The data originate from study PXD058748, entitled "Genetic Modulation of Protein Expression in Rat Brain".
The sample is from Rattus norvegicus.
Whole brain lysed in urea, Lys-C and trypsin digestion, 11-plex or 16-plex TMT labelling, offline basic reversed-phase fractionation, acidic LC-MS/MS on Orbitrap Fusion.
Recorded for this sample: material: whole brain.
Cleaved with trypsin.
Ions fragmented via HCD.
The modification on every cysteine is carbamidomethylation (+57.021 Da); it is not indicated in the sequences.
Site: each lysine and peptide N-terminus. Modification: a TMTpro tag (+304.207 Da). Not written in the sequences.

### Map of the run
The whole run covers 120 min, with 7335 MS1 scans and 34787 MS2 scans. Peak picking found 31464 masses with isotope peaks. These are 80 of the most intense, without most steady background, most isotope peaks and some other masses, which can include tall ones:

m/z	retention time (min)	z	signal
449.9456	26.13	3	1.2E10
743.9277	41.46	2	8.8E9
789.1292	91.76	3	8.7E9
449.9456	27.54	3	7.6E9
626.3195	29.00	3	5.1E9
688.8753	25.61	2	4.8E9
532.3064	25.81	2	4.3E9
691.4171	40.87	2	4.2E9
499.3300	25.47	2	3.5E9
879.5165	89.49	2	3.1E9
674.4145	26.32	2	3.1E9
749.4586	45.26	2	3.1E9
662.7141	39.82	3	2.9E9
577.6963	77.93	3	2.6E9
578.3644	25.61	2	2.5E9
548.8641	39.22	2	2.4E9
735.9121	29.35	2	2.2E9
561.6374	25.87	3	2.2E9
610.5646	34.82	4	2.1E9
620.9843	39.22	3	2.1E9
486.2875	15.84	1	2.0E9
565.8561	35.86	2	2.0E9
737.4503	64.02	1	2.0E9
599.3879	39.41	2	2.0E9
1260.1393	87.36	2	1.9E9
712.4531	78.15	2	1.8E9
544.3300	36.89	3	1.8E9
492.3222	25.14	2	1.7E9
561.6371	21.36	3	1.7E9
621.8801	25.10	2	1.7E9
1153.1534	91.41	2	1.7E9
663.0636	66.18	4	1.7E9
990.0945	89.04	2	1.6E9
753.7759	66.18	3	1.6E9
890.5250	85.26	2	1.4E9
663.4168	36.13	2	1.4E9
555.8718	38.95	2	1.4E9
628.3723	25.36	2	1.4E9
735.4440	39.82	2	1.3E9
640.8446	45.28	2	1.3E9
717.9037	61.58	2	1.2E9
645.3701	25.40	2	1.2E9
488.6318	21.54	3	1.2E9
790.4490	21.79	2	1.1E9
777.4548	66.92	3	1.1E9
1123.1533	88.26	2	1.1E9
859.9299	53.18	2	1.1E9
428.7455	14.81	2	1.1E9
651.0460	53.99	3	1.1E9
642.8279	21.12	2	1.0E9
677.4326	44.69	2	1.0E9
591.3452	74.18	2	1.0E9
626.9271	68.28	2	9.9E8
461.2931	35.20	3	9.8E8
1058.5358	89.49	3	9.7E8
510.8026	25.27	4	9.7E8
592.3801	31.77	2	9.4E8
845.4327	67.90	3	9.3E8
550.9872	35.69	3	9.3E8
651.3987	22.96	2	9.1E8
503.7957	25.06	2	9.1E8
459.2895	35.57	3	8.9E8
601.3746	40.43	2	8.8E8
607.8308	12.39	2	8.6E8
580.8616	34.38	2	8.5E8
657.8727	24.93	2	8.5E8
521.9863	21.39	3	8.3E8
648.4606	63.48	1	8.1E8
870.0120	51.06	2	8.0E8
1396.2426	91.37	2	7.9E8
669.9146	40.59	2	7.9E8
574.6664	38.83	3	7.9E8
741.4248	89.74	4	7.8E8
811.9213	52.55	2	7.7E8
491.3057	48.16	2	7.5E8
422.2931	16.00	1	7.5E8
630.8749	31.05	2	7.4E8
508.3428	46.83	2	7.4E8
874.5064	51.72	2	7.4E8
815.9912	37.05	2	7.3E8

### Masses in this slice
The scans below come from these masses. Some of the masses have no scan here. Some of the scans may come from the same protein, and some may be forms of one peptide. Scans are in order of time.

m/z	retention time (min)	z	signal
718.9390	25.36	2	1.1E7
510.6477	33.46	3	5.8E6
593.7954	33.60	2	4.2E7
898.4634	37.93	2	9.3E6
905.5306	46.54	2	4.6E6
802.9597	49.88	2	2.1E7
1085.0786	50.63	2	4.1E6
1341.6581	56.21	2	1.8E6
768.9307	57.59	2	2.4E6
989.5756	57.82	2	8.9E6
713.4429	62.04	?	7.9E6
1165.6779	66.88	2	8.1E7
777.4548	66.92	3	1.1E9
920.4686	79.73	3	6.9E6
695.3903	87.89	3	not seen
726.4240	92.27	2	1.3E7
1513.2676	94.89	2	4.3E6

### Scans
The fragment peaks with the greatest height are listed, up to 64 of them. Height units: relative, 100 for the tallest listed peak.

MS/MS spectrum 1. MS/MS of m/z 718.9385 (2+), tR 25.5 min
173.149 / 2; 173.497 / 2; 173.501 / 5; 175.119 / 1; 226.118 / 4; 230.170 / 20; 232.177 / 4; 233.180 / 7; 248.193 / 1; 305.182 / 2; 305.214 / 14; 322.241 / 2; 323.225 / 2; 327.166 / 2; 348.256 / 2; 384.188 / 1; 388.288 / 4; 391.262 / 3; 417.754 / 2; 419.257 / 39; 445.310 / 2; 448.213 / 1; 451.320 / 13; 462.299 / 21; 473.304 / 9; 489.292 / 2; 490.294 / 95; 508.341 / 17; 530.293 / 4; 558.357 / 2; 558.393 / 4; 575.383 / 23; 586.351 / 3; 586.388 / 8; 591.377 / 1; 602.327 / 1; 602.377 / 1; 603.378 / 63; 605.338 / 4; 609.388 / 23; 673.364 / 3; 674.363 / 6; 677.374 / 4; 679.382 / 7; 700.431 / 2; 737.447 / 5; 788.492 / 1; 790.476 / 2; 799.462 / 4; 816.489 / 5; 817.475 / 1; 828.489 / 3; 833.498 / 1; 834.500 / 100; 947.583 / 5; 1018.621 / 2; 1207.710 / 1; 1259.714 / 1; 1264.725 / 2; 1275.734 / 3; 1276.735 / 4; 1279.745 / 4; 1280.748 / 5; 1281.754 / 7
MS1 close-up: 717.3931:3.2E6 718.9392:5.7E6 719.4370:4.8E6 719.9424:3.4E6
Ion assignments: 834.500 = y5 | 490.294 = b2 | 603.378 = b3 | 419.257 = b1 | 609.388 = y3 | 575.383 = a3 | 462.299 = a2 | 508.341 = y2 | 305.214 = tag ion | 451.320 = y1 | 947.583 = y6 | 737.447 = y4 | 816.489 = y5-H2O | 226.118 = internal PQ | 391.262 = a1 | 828.489 = b5 | 586.351 = b3-NH3 | 327.166 = internal PQT | 1018.621 = y7 | 417.754 = y5(2+) | 700.431 = b4 | 384.188 = internal PQTG | 817.475 = y5-NH3 | 591.377 = y3-H2O
Candidate: NAIPQTGK (0.99)
Source protein: Nuclear transcription factor Y subunit beta (Nfyb, P63140)

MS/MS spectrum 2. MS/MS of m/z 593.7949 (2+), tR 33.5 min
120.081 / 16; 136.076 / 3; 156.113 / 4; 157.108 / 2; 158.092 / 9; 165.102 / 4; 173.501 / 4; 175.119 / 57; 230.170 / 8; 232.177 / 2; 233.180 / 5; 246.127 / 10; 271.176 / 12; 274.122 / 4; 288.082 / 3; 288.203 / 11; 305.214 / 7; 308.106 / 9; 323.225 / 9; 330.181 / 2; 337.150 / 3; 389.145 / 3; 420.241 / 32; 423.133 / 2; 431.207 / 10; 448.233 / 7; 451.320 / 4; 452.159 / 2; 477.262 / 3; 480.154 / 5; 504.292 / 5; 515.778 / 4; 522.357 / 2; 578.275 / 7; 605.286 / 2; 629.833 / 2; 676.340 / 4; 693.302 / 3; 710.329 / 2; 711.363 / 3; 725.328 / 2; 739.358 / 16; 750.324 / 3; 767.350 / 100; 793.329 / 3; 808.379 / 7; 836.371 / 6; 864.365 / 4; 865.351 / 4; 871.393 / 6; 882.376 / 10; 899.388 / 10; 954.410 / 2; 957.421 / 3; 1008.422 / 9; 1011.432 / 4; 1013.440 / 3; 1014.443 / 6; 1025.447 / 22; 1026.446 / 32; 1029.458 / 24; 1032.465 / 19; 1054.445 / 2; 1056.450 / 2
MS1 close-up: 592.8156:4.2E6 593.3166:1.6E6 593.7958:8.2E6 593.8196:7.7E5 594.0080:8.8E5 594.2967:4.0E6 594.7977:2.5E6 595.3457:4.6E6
Ion assignments: 767.350 = y6 | 175.119 = y1 | 420.241 = b1 | 120.081 = Imm-F | 739.358 = b4 | 271.176 = y2-NH3 | 288.203 = y2 | 431.207 = y3-NH3 | 246.127 = internal CL-CO | 899.388 = b5 | 158.092 = y1-NH3 | 308.106 = internal FC | 305.214 = tag ion | 578.275 = y4-NH3 | 448.233 = y3 | 871.393 = a5 | 480.154 = internal GDFC | 274.122 = internal CL | 711.363 = a4 | 750.324 = y6-NH3 | 693.302 = y5-NH3 | 477.262 = b2 | 710.329 = y5 | 423.133 = internal DFC | 157.108 = y1-H2O
Candidate: DGDFCLR (0.90)
Source protein: Calpain-8 (Capn8, Q78EJ9)

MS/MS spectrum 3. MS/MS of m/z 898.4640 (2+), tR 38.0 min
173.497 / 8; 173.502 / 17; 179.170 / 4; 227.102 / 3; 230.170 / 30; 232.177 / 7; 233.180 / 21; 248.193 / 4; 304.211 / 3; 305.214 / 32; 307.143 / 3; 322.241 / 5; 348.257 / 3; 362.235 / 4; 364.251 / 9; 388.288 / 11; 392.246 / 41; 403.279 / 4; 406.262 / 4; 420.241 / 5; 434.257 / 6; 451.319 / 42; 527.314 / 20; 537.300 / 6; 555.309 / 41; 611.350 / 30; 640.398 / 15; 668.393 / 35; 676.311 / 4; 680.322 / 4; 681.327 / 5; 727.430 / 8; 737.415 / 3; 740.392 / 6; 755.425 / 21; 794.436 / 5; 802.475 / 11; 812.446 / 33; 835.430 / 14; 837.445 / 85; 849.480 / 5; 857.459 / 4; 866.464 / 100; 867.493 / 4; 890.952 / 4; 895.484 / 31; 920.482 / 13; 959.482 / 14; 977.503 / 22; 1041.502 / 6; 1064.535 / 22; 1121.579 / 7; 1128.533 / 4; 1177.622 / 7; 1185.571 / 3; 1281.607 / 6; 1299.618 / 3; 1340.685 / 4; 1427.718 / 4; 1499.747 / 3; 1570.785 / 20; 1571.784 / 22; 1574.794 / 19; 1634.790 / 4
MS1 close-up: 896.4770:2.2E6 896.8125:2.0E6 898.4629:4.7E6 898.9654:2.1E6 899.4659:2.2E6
Ion assignments: 866.464 = prec-CH4SO(2+) | 837.445 = y4 | 451.319 = y1 | 555.309 = b2 | 392.246 = b1 | 668.393 = b3 | 812.446 = b5 | 305.214 = tag ion | 895.484 = b6-CH4SO | 611.350 = y2 | 977.503 = y6-CH4SO | 1064.535 = y7-CH4SO | 755.425 = b4 | 527.314 = a2 | 640.398 = a3 | 959.482 = b6 | 920.482 = y5-CH4SO | 364.251 = a1 | 727.430 = a4 | 1121.579 = b8-CH4SO | 1177.622 = y8-CH4SO | 537.300 = b2-H2O | 1281.607 = b9-CH4SO | 1041.502 = y6 | 740.392 = y3 | 794.436 = b5-H2O | 1128.533 = y7 | 1340.685 = y9-CH4SO | 1185.571 = b8 | 737.415 = b4-H2O | 227.102 = internal PE
Candidate: SYLSGM(ox)PECK (0.99)
Source protein: AP-2 complex subunit mu (Ap2m1, P84092)

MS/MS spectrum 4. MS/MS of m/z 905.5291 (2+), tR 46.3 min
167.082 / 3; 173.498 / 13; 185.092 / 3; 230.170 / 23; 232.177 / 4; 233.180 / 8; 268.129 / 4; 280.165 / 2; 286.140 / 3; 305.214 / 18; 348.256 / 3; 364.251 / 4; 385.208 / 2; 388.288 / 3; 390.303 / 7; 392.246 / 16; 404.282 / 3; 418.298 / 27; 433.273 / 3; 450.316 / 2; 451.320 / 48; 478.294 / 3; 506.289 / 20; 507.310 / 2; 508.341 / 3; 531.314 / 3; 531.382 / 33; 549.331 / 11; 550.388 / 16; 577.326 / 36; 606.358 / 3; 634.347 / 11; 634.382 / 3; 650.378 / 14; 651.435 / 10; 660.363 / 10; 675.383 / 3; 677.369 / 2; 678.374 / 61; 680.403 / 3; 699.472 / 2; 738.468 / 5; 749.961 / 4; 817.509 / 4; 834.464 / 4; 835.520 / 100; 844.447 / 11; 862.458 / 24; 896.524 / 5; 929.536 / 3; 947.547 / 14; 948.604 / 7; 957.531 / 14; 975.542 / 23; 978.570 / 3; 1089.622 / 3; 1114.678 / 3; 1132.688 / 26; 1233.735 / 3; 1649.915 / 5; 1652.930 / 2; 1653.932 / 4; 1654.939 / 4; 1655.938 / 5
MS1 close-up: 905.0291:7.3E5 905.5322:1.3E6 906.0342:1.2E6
Ion assignments: 835.520 = y5 | 678.374 = b4 | 451.320 = y1 | 577.326 = b3 | 1132.688 = y8 | 862.458 = b6 | 975.542 = b7 | 506.289 = b2 | 305.214 = tag ion | 550.388 = y2 | 392.246 = b1 | 957.531 = b7-H2O | 947.547 = a7 | 650.378 = a4 | 549.331 = a3 | 844.447 = b6-H2O | 651.435 = y3 | 660.363 = b4-H2O | 948.604 = y6 | 738.468 = y4 | 896.524 = prec-H2O(2+) | 268.129 = internal TPS-H2O | 817.509 = y5-H2O | 834.464 = a6 | 364.251 = a1 | 167.082 = internal PS-H2O | 1233.735 = y9 | 286.140 = internal TPS | 478.294 = a2 | 185.092 = internal PS | 1114.678 = y8-H2O | 385.208 = internal SIPS
Candidate: SNATPSIPSTVK (0.99)
Source protein: Lipoyl amidotransferase LIPT1, mitochondrial (Lipt1, A0A8I5ZRJ8)

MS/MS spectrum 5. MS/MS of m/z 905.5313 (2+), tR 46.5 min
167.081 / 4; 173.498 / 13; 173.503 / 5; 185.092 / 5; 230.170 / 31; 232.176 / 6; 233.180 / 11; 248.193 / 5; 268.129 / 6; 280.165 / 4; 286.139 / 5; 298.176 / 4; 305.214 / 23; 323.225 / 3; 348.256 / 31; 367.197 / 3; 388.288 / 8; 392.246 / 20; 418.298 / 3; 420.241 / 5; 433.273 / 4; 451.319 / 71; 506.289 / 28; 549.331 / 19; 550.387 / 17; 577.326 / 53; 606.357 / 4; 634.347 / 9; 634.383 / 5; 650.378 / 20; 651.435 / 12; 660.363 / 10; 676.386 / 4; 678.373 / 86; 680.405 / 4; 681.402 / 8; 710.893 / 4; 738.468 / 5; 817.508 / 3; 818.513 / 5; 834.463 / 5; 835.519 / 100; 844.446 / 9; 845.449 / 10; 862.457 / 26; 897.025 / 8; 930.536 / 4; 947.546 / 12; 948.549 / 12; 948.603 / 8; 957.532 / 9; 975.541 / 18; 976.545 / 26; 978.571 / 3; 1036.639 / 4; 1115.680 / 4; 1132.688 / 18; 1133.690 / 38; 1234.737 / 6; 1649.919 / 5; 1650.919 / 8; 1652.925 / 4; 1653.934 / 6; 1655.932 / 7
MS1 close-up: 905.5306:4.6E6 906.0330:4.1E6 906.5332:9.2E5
The same precursor as scan 4 and at about the same time. Shared peaks include scan 4's b7, y1, y2, y3, y4, y5, y6 and y8.
Ion assignments: 835.519 = y5 | 678.373 = b4 | 451.319 = y1 | 577.326 = b3 | 506.289 = b2 | 862.457 = b6 | 305.214 = tag ion | 392.246 = b1 | 650.378 = a4 | 549.331 = a3 | 975.541 = b7 | 1132.688 = y8 | 550.387 = y2 | 948.549 = a7+i | 651.435 = y3 | 947.546 = a7 | 845.449 = b6-H2O+i | 660.363 = b4-H2O | 957.532 = b7-H2O | 844.446 = b6-H2O | 948.603 = y6 | 897.025 = prec-NH3(2+) | 268.129 = internal TPS-H2O | 834.463 = a6 | 185.092 = internal PS | 738.468 = y4 | 286.139 = internal TPS | 280.165 = internal PSI-H2O | 167.081 = internal PS-H2O | 298.176 = internal PSI | 817.508 = y5-H2O
Candidate: SNATPSIPSTVK (0.99)
Source protein: Lipoyl amidotransferase LIPT1, mitochondrial (Lipt1, A0A8I5ZRJ8)

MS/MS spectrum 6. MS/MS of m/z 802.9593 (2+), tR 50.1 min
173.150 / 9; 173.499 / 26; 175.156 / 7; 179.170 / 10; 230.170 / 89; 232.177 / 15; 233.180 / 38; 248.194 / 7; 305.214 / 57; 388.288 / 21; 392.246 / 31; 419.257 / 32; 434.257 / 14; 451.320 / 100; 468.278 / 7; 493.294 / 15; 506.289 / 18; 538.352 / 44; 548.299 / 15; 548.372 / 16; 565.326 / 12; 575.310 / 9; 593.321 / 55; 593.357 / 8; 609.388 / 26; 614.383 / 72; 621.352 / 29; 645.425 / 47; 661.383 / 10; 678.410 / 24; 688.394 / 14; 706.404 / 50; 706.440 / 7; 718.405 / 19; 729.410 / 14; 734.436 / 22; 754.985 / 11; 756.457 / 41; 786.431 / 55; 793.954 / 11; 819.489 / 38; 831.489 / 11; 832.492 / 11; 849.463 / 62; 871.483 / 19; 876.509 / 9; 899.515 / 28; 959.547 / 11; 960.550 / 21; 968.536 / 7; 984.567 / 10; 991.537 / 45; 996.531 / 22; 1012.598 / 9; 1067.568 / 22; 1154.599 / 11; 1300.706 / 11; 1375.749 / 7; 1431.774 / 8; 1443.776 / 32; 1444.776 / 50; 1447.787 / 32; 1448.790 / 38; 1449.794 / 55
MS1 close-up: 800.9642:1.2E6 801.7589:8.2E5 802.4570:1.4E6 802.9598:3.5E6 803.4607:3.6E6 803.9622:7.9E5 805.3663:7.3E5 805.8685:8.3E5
Ion assignments: 451.320 = y1 | 614.383 = y2 | 305.214 = tag ion | 593.321 = b3 | 786.431 = y4 | 706.404 = b4 | 991.537 = b7 | 819.489 = b5 | 419.257 = b1 | 899.515 = y5 | 678.410 = a4 | 506.289 = b2 | 688.394 = b4-H2O | 729.410 = y3 | 565.326 = a3 | 793.954 = prec-H2O(2+) | 1154.599 = b8 | 876.509 = b6 | 575.310 = b3-H2O | 1012.598 = y6
Candidate: NSSIIGDYK (0.99)
Source protein: RAB GTPase activating protein 1 (Rabgap1, D3ZX42)

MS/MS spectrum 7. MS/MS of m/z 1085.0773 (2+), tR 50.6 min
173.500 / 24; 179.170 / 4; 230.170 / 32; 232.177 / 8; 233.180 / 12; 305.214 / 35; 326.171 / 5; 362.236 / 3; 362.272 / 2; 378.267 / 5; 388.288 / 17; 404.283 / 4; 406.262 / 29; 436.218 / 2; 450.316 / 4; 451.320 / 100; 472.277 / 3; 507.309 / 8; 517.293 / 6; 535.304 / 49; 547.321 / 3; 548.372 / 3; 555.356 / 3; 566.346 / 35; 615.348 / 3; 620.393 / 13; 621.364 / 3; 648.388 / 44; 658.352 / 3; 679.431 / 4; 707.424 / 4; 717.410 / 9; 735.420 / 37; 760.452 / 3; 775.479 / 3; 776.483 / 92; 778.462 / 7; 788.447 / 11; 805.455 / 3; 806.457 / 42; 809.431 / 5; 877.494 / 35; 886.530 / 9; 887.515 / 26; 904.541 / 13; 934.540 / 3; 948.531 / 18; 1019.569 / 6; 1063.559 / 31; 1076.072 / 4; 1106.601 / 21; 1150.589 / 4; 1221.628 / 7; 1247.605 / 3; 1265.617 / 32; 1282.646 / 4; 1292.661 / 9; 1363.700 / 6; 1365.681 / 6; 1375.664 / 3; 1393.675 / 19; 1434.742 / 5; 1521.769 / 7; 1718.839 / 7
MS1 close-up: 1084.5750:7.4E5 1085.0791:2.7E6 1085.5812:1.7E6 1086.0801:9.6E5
Ion assignments: 451.320 = y1 | 776.483 = y4 | 535.304 = b2 | 648.388 = b3 | 806.457 = b5 | 735.420 = b4 | 305.214 = tag ion | 566.346 = y2 | 877.494 = b6 | 1265.617 = b10 | 1063.559 = b8 | 406.262 = b1 | 887.515 = y5-NH3 | 1106.601 = y7 | 1393.675 = b11 | 948.531 = b7 | 904.541 = y5 | 620.393 = a3 | 788.447 = b5-H2O | 717.410 = b4-H2O | 886.530 = y5-H2O | 1292.661 = y9 | 507.309 = a2 | 1221.628 = y8 | 778.462 = a5 | 1718.839 = b14 | 1521.769 = y12 | 517.293 = b2-H2O | 1363.700 = y10 | 1365.681 = a11 | 1019.569 = y6 | 326.171 = internal PLD | 378.267 = a1 | 1434.742 = y11 | 1150.589 = b9 | 679.431 = y3 | 707.424 = a4 | 1076.072 = prec-H2O(2+) | 1247.605 = b10-H2O | 1375.664 = b11-H2O
Candidate: TELSAAADSDQPLDK (0.99)
Source protein: PAX3 and PAX7 binding protein 1 (Paxbp1, D4A8C8)

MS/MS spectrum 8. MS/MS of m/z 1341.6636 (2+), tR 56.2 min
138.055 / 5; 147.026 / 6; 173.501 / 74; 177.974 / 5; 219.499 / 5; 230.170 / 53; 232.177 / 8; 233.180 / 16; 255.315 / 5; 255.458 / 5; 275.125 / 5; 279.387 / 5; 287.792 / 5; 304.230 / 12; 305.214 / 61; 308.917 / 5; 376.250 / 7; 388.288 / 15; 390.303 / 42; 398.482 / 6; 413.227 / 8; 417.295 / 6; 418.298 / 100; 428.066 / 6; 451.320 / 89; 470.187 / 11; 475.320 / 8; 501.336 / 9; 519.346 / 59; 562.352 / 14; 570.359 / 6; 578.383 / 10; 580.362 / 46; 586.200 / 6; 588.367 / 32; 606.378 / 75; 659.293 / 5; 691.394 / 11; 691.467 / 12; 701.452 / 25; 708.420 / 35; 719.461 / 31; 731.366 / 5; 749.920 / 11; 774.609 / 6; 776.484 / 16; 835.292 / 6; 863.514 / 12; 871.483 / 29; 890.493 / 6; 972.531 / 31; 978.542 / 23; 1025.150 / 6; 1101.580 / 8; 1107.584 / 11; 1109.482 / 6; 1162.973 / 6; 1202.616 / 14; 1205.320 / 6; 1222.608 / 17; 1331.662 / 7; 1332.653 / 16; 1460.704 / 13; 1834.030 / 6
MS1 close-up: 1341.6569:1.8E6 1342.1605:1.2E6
Ion assignments: 418.298 = b1 | 451.320 = y1 | 606.378 = b3 | 305.214 = tag ion | 519.346 = b2 | 580.362 = y2 | 390.303 = a1 | 708.420 = y3 | 588.367 = b3-H2O | 972.531 = y5 | 719.461 = b4 | 871.483 = y4 | 701.452 = b4-H2O | 978.542 = b7 | 1222.608 = b9 | 776.484 = b5 | 1332.653 = prec-H2O(2+) | 562.352 = y2-H2O | 1202.616 = y7 | 1460.704 = y9 | 691.467 = a4 | 863.514 = b6 | 691.394 = y3-NH3 | 1107.584 = b8 | 578.383 = a3 | 501.336 = b2-H2O | 1101.580 = y6 | 1331.662 = y8
Candidate: LTSIGSDEDEETETYQEK (0.99)
Source protein: RCG27287, isoform CRA_a (Slc12a6, A6HP46)

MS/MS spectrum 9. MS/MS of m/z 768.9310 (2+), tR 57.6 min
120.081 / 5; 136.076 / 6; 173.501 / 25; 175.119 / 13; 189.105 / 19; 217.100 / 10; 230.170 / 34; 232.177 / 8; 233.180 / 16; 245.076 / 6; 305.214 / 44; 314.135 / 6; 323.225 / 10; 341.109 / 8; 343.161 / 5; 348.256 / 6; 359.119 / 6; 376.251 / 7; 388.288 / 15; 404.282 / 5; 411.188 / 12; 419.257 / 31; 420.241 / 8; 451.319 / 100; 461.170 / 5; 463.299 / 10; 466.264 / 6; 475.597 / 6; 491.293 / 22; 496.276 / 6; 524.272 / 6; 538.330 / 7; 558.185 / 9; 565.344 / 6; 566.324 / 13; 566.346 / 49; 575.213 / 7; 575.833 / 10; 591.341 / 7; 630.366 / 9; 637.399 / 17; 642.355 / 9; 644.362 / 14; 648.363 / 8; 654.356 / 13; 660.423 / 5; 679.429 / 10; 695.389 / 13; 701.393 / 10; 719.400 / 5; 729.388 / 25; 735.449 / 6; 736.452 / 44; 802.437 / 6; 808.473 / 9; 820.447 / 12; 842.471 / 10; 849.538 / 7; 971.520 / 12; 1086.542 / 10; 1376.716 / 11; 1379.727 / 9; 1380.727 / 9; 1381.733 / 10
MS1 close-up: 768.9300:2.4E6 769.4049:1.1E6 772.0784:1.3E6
Ion assignments: 451.319 = y1 | 566.346 = y2 | 305.214 = tag ion | 419.257 = b1 | 729.388 = b3 | 695.389 = y3 | 566.324 = b2 | 971.520 = b5 | 1086.542 = b6 | 701.393 = a3 | 842.471 = b4 | 808.473 = y4 | 538.330 = a2 | 136.076 = Imm-Y | 120.081 = Imm-F
Candidate: NFYLEDK (0.99)
Source protein: Deoxynucleotidyltransferase, terminal, interacting protein 2 (Dnttip2, D3ZHM7)

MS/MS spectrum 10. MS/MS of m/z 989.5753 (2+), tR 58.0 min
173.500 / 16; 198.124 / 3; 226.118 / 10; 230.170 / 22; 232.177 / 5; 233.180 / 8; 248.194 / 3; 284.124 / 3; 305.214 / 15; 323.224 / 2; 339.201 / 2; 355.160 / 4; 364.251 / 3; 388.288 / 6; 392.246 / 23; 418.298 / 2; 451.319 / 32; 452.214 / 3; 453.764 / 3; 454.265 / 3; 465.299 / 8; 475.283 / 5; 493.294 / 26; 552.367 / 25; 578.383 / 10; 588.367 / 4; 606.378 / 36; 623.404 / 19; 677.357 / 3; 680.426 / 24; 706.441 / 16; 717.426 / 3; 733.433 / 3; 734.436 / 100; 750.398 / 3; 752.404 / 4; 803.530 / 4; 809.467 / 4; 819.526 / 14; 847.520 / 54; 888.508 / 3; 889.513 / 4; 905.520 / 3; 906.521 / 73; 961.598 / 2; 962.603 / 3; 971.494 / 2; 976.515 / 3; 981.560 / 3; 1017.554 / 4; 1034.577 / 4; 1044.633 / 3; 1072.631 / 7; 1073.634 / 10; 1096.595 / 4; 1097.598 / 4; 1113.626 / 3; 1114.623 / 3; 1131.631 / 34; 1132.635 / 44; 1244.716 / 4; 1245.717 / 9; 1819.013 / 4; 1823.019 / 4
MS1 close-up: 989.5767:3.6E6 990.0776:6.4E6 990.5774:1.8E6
Ion assignments: 734.436 = b4 | 906.521 = y6 | 847.520 = b5 | 1132.635 = y8+i | 606.378 = b3 | 1131.631 = y8 | 451.319 = y1 | 493.294 = b2 | 552.367 = y2 | 680.426 = y4 | 392.246 = b1 | 623.404 = y3 | 706.441 = a4 | 305.214 = tag ion | 819.526 = a5 | 578.383 = a3 | 226.118 = internal PQ | 465.299 = a2 | 1072.631 = b7 | 475.283 = b2-H2O | 355.160 = internal QPE | 1017.554 = y7-NH3 | 588.367 = b3-H2O | 809.467 = y5 | 1034.577 = y7 | 1244.716 = y9 | 1114.623 = y8-H2O+i | 198.124 = internal PQ-CO | 364.251 = a1 | 1044.633 = a7 | 1113.626 = y8-H2O | 454.265 = y6(2+)+i | 452.214 = internal PQPE | 453.764 = y6(2+) | 284.124 = internal PEG | 888.508 = y6-H2O | 339.201 = internal QLP
Candidate: STLQLPQPEGATK (0.99)
Source protein: Regulating synaptic membrane exocytosis protein 3 (Rims3, Q9JIR3)

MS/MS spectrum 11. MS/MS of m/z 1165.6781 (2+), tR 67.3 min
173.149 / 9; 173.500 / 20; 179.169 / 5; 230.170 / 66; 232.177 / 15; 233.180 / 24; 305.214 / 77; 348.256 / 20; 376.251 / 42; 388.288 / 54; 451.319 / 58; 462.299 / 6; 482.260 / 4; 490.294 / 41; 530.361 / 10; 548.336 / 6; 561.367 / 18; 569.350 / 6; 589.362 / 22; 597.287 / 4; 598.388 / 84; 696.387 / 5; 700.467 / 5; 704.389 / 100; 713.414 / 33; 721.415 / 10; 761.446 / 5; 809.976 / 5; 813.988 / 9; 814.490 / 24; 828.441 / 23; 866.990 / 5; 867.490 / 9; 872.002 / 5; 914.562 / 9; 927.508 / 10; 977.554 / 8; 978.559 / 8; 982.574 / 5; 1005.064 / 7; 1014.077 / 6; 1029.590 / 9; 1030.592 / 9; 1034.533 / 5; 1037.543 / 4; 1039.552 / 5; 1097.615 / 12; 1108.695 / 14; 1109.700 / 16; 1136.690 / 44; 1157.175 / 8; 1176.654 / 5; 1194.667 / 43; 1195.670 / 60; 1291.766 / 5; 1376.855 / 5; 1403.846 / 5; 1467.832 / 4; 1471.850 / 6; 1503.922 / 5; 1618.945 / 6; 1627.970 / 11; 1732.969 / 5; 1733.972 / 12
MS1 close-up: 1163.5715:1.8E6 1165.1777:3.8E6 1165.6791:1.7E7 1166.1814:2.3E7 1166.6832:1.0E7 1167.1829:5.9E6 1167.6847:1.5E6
Ion assignments: 704.389 = b4 | 598.388 = y2 | 305.214 = tag ion | 1195.670 = y8+i | 451.319 = y1 | 1136.690 = b5 | 1194.667 = y8 | 376.251 = b1 | 490.294 = b2 | 713.414 = y3 | 828.441 = y4 | 589.362 = b3 | 348.256 = a1 | 561.367 = a3 | 1109.700 = a5+i | 1108.695 = a5 | 1097.615 = y7 | 927.508 = y5 | 530.361 = internal KP | 813.988 = y9(2+) | 867.490 = b11(2+)+i | 1157.175 = prec-NH3(2+) | 462.299 = a2 | 548.336 = internal DK | 761.446 = internal NVDK | 1176.654 = y8-H2O | 1403.846 = b8 | 700.467 = internal KPGL | 866.990 = b11(2+) | 1732.969 = b11 | 696.387 = y3-NH3 | 597.287 = internal PGLVDD | 482.260 = internal PGLVD
Candidate: ANVDKPGLVDDFK (0.99)
Source protein: ATP synthase peripheral stalk subunit d, mitochondrial (Atp5pd, P31399)

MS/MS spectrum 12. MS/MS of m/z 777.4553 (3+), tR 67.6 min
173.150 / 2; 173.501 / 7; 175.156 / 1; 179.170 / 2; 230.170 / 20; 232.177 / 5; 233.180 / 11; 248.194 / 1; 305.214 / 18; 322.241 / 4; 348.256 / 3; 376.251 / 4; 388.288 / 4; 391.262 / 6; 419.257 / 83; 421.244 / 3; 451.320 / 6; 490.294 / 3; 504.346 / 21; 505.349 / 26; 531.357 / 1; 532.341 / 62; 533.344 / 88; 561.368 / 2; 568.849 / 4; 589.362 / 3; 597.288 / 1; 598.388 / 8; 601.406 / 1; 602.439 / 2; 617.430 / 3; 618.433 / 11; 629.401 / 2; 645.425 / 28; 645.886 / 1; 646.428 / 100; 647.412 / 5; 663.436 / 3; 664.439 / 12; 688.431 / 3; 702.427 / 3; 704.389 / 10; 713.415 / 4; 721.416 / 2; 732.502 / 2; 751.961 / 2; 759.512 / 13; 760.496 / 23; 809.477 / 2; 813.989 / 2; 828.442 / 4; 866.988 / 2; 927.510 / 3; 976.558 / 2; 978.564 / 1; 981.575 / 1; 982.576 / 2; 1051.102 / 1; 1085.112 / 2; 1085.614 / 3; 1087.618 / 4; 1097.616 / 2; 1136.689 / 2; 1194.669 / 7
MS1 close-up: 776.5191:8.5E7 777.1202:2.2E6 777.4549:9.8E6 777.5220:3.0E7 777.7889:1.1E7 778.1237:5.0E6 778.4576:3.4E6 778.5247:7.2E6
Same neutral mass as scan 11, at another charge and at about the same time. The peaks in common include that scan's y1, y2, y3, y4, y5, y7, y8 and y9(2+).
Ion assignments: 305.214 = tag ion | 704.389 = b4 | 598.388 = y2 | 1194.669 = y8 | 451.320 = y1 | 713.415 = y3 | 828.442 = y4 | 568.849 = b5(2+) | 376.251 = b1 | 348.256 = a1 | 490.294 = b2 | 702.427 = b8(2+) | 589.362 = b3 | 927.510 = y5 | 866.988 = b11(2+) | 813.989 = y9(2+) | 1097.616 = y7 | 751.961 = b9(2+) | 1136.689 = b5 | 561.368 = a3 | 809.477 = b10(2+) | 645.886 = b7(2+)
Candidate: ANVDKPGLVDDFK (0.90)
Source protein: ATP synthase peripheral stalk subunit d, mitochondrial (Atp5pd, P31399)

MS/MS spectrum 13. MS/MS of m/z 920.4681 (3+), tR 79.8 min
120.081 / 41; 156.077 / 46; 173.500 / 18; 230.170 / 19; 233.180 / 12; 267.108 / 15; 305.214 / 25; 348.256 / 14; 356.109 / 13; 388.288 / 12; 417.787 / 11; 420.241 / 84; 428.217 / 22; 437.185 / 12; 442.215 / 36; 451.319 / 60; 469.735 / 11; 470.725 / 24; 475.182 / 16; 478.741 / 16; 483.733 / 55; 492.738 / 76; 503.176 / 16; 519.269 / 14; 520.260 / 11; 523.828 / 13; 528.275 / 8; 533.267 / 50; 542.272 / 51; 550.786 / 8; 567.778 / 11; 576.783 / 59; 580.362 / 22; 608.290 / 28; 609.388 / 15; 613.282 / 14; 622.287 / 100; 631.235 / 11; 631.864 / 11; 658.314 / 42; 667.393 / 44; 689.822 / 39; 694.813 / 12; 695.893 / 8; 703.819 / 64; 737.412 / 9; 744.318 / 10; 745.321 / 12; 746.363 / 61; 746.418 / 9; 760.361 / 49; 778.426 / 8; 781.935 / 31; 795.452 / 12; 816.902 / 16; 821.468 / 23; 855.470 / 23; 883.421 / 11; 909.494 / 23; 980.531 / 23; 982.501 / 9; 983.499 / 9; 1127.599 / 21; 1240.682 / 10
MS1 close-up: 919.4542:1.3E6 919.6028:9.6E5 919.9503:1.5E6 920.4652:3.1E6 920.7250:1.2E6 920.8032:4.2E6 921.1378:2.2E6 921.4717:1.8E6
Ion assignments: 622.287 = b8(2+) | 420.241 = b1 | 492.738 = b6(2+) | 703.819 = b9(2+) | 746.363 = b4 | 451.319 = y1 | 483.733 = b6-H2O(2+) | 542.272 = b7(2+) | 533.267 = b7-H2O(2+) | 760.361 = b10(2+) | 667.393 = y3 | 120.081 = Imm-F | 442.215 = b5(2+) | 305.214 = tag ion | 909.494 = y5 | 980.531 = y6 | 580.362 = y2 | 1127.599 = y7 | 816.902 = b11(2+) | 613.282 = b8-H2O(2+) | 795.452 = y4 | 694.813 = b9-H2O(2+) | 437.185 = internal CYL | 883.421 = b5 | 1240.682 = y8 | 778.426 = y4-NH3
Candidate: DPNDHTVCYLLFANQSEK (0.99)
Source protein: NADH-cytochrome b5 reductase 3 (Cyb5r3, P20070)

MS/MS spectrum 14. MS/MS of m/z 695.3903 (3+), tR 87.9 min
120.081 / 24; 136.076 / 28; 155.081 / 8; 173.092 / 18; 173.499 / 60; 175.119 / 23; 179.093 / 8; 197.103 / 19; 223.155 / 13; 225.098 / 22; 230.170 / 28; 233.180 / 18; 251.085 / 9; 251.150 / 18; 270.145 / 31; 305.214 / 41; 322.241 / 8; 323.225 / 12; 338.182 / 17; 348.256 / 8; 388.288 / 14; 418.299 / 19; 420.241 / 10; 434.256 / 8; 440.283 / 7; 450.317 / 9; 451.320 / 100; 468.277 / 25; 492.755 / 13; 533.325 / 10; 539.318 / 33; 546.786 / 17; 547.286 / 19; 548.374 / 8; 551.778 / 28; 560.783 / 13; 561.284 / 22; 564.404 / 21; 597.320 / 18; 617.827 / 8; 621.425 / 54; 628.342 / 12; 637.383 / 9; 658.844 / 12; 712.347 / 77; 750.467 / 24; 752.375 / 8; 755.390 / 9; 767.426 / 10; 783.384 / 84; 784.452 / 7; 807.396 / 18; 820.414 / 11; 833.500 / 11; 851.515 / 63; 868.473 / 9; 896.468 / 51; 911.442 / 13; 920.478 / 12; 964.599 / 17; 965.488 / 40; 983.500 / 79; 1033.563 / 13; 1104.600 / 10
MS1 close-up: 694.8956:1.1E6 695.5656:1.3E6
Ion assignments: 451.320 = y1 | 783.384 = b4 | 983.500 = b6 | 712.347 = b3 | 851.515 = y5 | 621.425 = y3 | 896.468 = b5 | 305.214 = tag ion | 965.488 = b6-H2O | 136.076 = Imm-Y | 551.778 = b7-H2O(2+) | 468.277 = b1 | 750.467 = y4 | 225.098 = internal SH | 564.404 = y2 | 197.103 = internal SH-CO | 597.320 = b2 | 251.150 = internal HL | 338.182 = internal ISH | 964.599 = y6 | 560.783 = b7(2+) | 223.155 = internal HL-CO | 658.844 = b9-H2O(2+) | 833.500 = y5-H2O | 868.473 = a5 | 755.390 = a4 | 440.283 = a1
Candidate: YEDAISHLTEGLK (0.99)
Source protein: SKI3 subunit of superkiller complex (Skic3, D3ZL50)

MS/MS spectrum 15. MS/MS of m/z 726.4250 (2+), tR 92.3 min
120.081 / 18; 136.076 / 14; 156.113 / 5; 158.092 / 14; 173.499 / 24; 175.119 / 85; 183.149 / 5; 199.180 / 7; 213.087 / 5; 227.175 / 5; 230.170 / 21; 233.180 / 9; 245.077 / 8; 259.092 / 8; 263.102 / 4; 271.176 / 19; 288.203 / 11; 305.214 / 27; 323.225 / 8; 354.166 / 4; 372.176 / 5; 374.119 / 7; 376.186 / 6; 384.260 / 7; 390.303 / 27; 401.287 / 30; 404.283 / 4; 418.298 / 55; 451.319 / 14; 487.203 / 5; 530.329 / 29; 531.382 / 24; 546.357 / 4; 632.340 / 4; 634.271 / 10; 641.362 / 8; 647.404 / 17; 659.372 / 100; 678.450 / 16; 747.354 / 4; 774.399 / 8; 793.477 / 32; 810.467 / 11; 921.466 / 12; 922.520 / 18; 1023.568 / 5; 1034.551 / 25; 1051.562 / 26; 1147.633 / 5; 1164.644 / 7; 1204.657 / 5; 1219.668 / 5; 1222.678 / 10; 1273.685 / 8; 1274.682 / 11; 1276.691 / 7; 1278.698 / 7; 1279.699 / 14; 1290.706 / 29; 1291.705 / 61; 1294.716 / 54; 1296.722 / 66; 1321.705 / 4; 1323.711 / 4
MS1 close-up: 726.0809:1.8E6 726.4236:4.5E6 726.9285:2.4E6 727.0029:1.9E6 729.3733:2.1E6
Ion assignments: 659.372 = y5 | 175.119 = y1 | 418.298 = b1 | 793.477 = b4 | 401.287 = y3 | 530.329 = y4 | 305.214 = tag ion | 390.303 = a1 | 1051.562 = b6 | 1034.551 = y8 | 531.382 = b2 | 271.176 = y2-NH3 | 120.081 = Imm-F | 922.520 = b5 | 678.450 = b3 | 158.092 = y1-NH3 | 921.466 = y7 | 288.203 = y2 | 245.077 = internal DE | 774.399 = y6 | 641.362 = y5-H2O | 259.092 = internal EE | 384.260 = y3-NH3 | 374.119 = internal DEE | 1164.644 = b7 | 199.180 = internal LL-CO | 376.186 = internal LFD | 372.176 = internal EEL | 1023.568 = a6 | 487.203 = internal DEEL | 227.175 = internal LL | 354.166 = internal EEL-H2O | 263.102 = internal FD
Candidate: ILFDEELLR (0.99)
Source protein: Gasdermin E (Gsdme, F1MAG0)

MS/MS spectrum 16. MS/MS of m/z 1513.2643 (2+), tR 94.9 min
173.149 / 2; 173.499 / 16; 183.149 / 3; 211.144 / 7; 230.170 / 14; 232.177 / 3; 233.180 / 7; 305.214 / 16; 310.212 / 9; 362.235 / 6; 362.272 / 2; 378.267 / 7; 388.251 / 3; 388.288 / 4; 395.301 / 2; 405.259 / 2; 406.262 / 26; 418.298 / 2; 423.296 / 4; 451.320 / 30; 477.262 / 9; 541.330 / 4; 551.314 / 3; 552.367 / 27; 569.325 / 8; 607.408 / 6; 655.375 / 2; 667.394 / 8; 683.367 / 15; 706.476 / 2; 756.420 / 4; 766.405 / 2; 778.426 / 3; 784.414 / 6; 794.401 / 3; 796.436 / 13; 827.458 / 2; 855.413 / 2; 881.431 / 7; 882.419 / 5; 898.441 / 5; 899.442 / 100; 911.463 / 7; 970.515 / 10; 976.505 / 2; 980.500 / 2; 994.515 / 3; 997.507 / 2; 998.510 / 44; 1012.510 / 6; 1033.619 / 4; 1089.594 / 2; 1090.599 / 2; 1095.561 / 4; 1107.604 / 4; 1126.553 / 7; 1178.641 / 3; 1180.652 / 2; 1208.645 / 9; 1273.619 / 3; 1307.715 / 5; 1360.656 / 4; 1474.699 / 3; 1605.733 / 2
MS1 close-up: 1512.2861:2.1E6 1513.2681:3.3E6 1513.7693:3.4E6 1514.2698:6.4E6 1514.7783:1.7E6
Ion assignments: 899.442 = b5 | 998.510 = b6 | 451.320 = y1 | 552.367 = y2 | 406.262 = b1 | 305.214 = tag ion | 683.367 = b3 | 796.436 = y4 | 970.515 = a6 | 310.212 = internal VPL | 1208.645 = b8 | 569.325 = b2 | 667.394 = y3 | 1126.553 = y7 | 378.267 = a1 | 911.463 = y5 | 211.144 = internal PL | 881.431 = b5-H2O | 784.414 = b4 | 1012.510 = y6 | 882.419 = b5-NH3 | 1307.715 = b9 | 423.296 = internal PLVL | 756.420 = a4 | 1360.656 = y9 | 1095.561 = b7 | 541.330 = a2 | 778.426 = y4-H2O | 183.149 = internal PL-CO | 1273.619 = y8 | 1474.699 = y10 | 551.314 = b2-H2O | 1180.652 = a8 | 980.500 = b6-H2O | 655.375 = a3 | 766.405 = b4-H2O | 1605.733 = y11
Candidate: TYNTDVPLVLMNSFNTDEDTK (0.99)
Source protein: UTP--glucose-1-phosphate uridylyltransferase (Ugp2, A0A9K3Y8H8)

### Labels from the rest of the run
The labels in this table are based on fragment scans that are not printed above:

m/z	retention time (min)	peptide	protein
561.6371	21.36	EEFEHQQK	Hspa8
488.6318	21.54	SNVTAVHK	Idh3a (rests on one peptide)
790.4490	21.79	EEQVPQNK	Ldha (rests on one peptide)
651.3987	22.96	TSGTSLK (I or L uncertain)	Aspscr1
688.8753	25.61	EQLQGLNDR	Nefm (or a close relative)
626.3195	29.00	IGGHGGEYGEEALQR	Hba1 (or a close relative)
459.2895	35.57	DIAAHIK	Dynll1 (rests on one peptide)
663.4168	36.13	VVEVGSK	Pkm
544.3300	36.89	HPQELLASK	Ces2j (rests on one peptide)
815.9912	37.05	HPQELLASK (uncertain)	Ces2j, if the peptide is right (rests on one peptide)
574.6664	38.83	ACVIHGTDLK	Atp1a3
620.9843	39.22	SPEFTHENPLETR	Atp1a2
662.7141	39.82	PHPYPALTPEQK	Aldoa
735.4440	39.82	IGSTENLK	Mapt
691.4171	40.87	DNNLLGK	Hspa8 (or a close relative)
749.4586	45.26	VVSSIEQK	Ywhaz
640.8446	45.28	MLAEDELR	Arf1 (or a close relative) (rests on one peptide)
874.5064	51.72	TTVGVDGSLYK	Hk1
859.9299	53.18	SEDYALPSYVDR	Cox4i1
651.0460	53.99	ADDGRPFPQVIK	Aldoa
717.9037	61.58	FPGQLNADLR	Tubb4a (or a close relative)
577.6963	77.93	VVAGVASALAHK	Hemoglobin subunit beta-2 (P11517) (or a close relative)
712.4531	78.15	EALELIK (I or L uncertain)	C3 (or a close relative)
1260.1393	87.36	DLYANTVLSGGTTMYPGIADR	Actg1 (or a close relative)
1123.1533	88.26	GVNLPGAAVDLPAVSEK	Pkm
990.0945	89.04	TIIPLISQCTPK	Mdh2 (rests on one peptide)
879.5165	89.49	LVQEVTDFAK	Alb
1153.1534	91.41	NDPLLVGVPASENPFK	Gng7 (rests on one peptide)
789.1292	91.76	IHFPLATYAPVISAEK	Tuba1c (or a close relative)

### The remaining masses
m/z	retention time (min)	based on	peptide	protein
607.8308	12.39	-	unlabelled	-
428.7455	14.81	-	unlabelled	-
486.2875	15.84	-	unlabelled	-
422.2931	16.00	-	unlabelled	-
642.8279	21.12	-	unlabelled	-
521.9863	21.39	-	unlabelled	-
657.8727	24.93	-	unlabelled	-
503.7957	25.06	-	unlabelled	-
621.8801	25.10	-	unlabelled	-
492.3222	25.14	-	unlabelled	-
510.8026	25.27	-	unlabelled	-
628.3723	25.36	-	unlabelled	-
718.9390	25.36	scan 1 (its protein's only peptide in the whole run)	NAIPQTGK	Nfyb (rests on one peptide)
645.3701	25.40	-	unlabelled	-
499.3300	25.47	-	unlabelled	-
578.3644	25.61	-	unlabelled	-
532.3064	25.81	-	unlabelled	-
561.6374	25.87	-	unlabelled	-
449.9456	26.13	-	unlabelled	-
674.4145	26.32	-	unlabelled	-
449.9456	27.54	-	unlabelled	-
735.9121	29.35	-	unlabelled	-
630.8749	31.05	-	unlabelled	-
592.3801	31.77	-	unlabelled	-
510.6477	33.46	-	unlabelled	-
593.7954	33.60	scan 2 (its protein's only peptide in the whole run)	DGDFCLR	Capn8 (rests on one peptide)
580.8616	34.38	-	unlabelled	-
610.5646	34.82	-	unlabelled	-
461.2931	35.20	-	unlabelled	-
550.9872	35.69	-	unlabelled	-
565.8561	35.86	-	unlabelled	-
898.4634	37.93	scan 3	SYLSGM(ox)PECK	Ap2m1
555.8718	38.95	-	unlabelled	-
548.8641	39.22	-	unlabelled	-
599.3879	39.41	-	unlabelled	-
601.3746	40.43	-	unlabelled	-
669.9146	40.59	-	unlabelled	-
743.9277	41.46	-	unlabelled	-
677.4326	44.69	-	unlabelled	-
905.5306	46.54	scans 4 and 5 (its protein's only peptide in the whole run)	SNATPSIPSTVK	Lipt1 (rests on one peptide)
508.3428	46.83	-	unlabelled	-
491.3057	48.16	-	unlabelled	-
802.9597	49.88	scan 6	NSSIIGDYK	Rabgap1
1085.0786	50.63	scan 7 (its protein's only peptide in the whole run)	TELSAAADSDQPLDK	Paxbp1 (rests on one peptide)
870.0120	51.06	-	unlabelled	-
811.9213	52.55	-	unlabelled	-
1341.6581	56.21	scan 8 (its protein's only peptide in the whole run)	LTSIGSDEDEETETYQEK	Slc12a6 (rests on one peptide)
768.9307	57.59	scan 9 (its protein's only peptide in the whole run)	NFYLEDK	Dnttip2 (rests on one peptide)
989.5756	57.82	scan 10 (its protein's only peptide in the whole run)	STLQLPQPEGATK	Rims3 (rests on one peptide)
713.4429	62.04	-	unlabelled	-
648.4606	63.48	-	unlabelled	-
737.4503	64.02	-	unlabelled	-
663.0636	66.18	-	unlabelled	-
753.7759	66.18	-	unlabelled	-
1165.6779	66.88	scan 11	ANVDKPGLVDDFK	Atp5pd
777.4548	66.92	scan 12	ANVDKPGLVDDFK	Atp5pd
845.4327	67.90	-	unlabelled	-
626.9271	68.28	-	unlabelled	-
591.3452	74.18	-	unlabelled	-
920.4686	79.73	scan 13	DPNDHTVCYLLFANQSEK	Cyb5r3
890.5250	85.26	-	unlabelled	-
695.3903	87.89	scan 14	YEDAISHLTEGLK	Skic3
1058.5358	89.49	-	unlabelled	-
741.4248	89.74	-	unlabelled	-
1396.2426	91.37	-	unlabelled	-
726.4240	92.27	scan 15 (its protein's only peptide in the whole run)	ILFDEELLR	Gsdme (rests on one peptide)
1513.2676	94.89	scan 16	TYNTDVPLVLMNSFNTDEDTK	Ugp2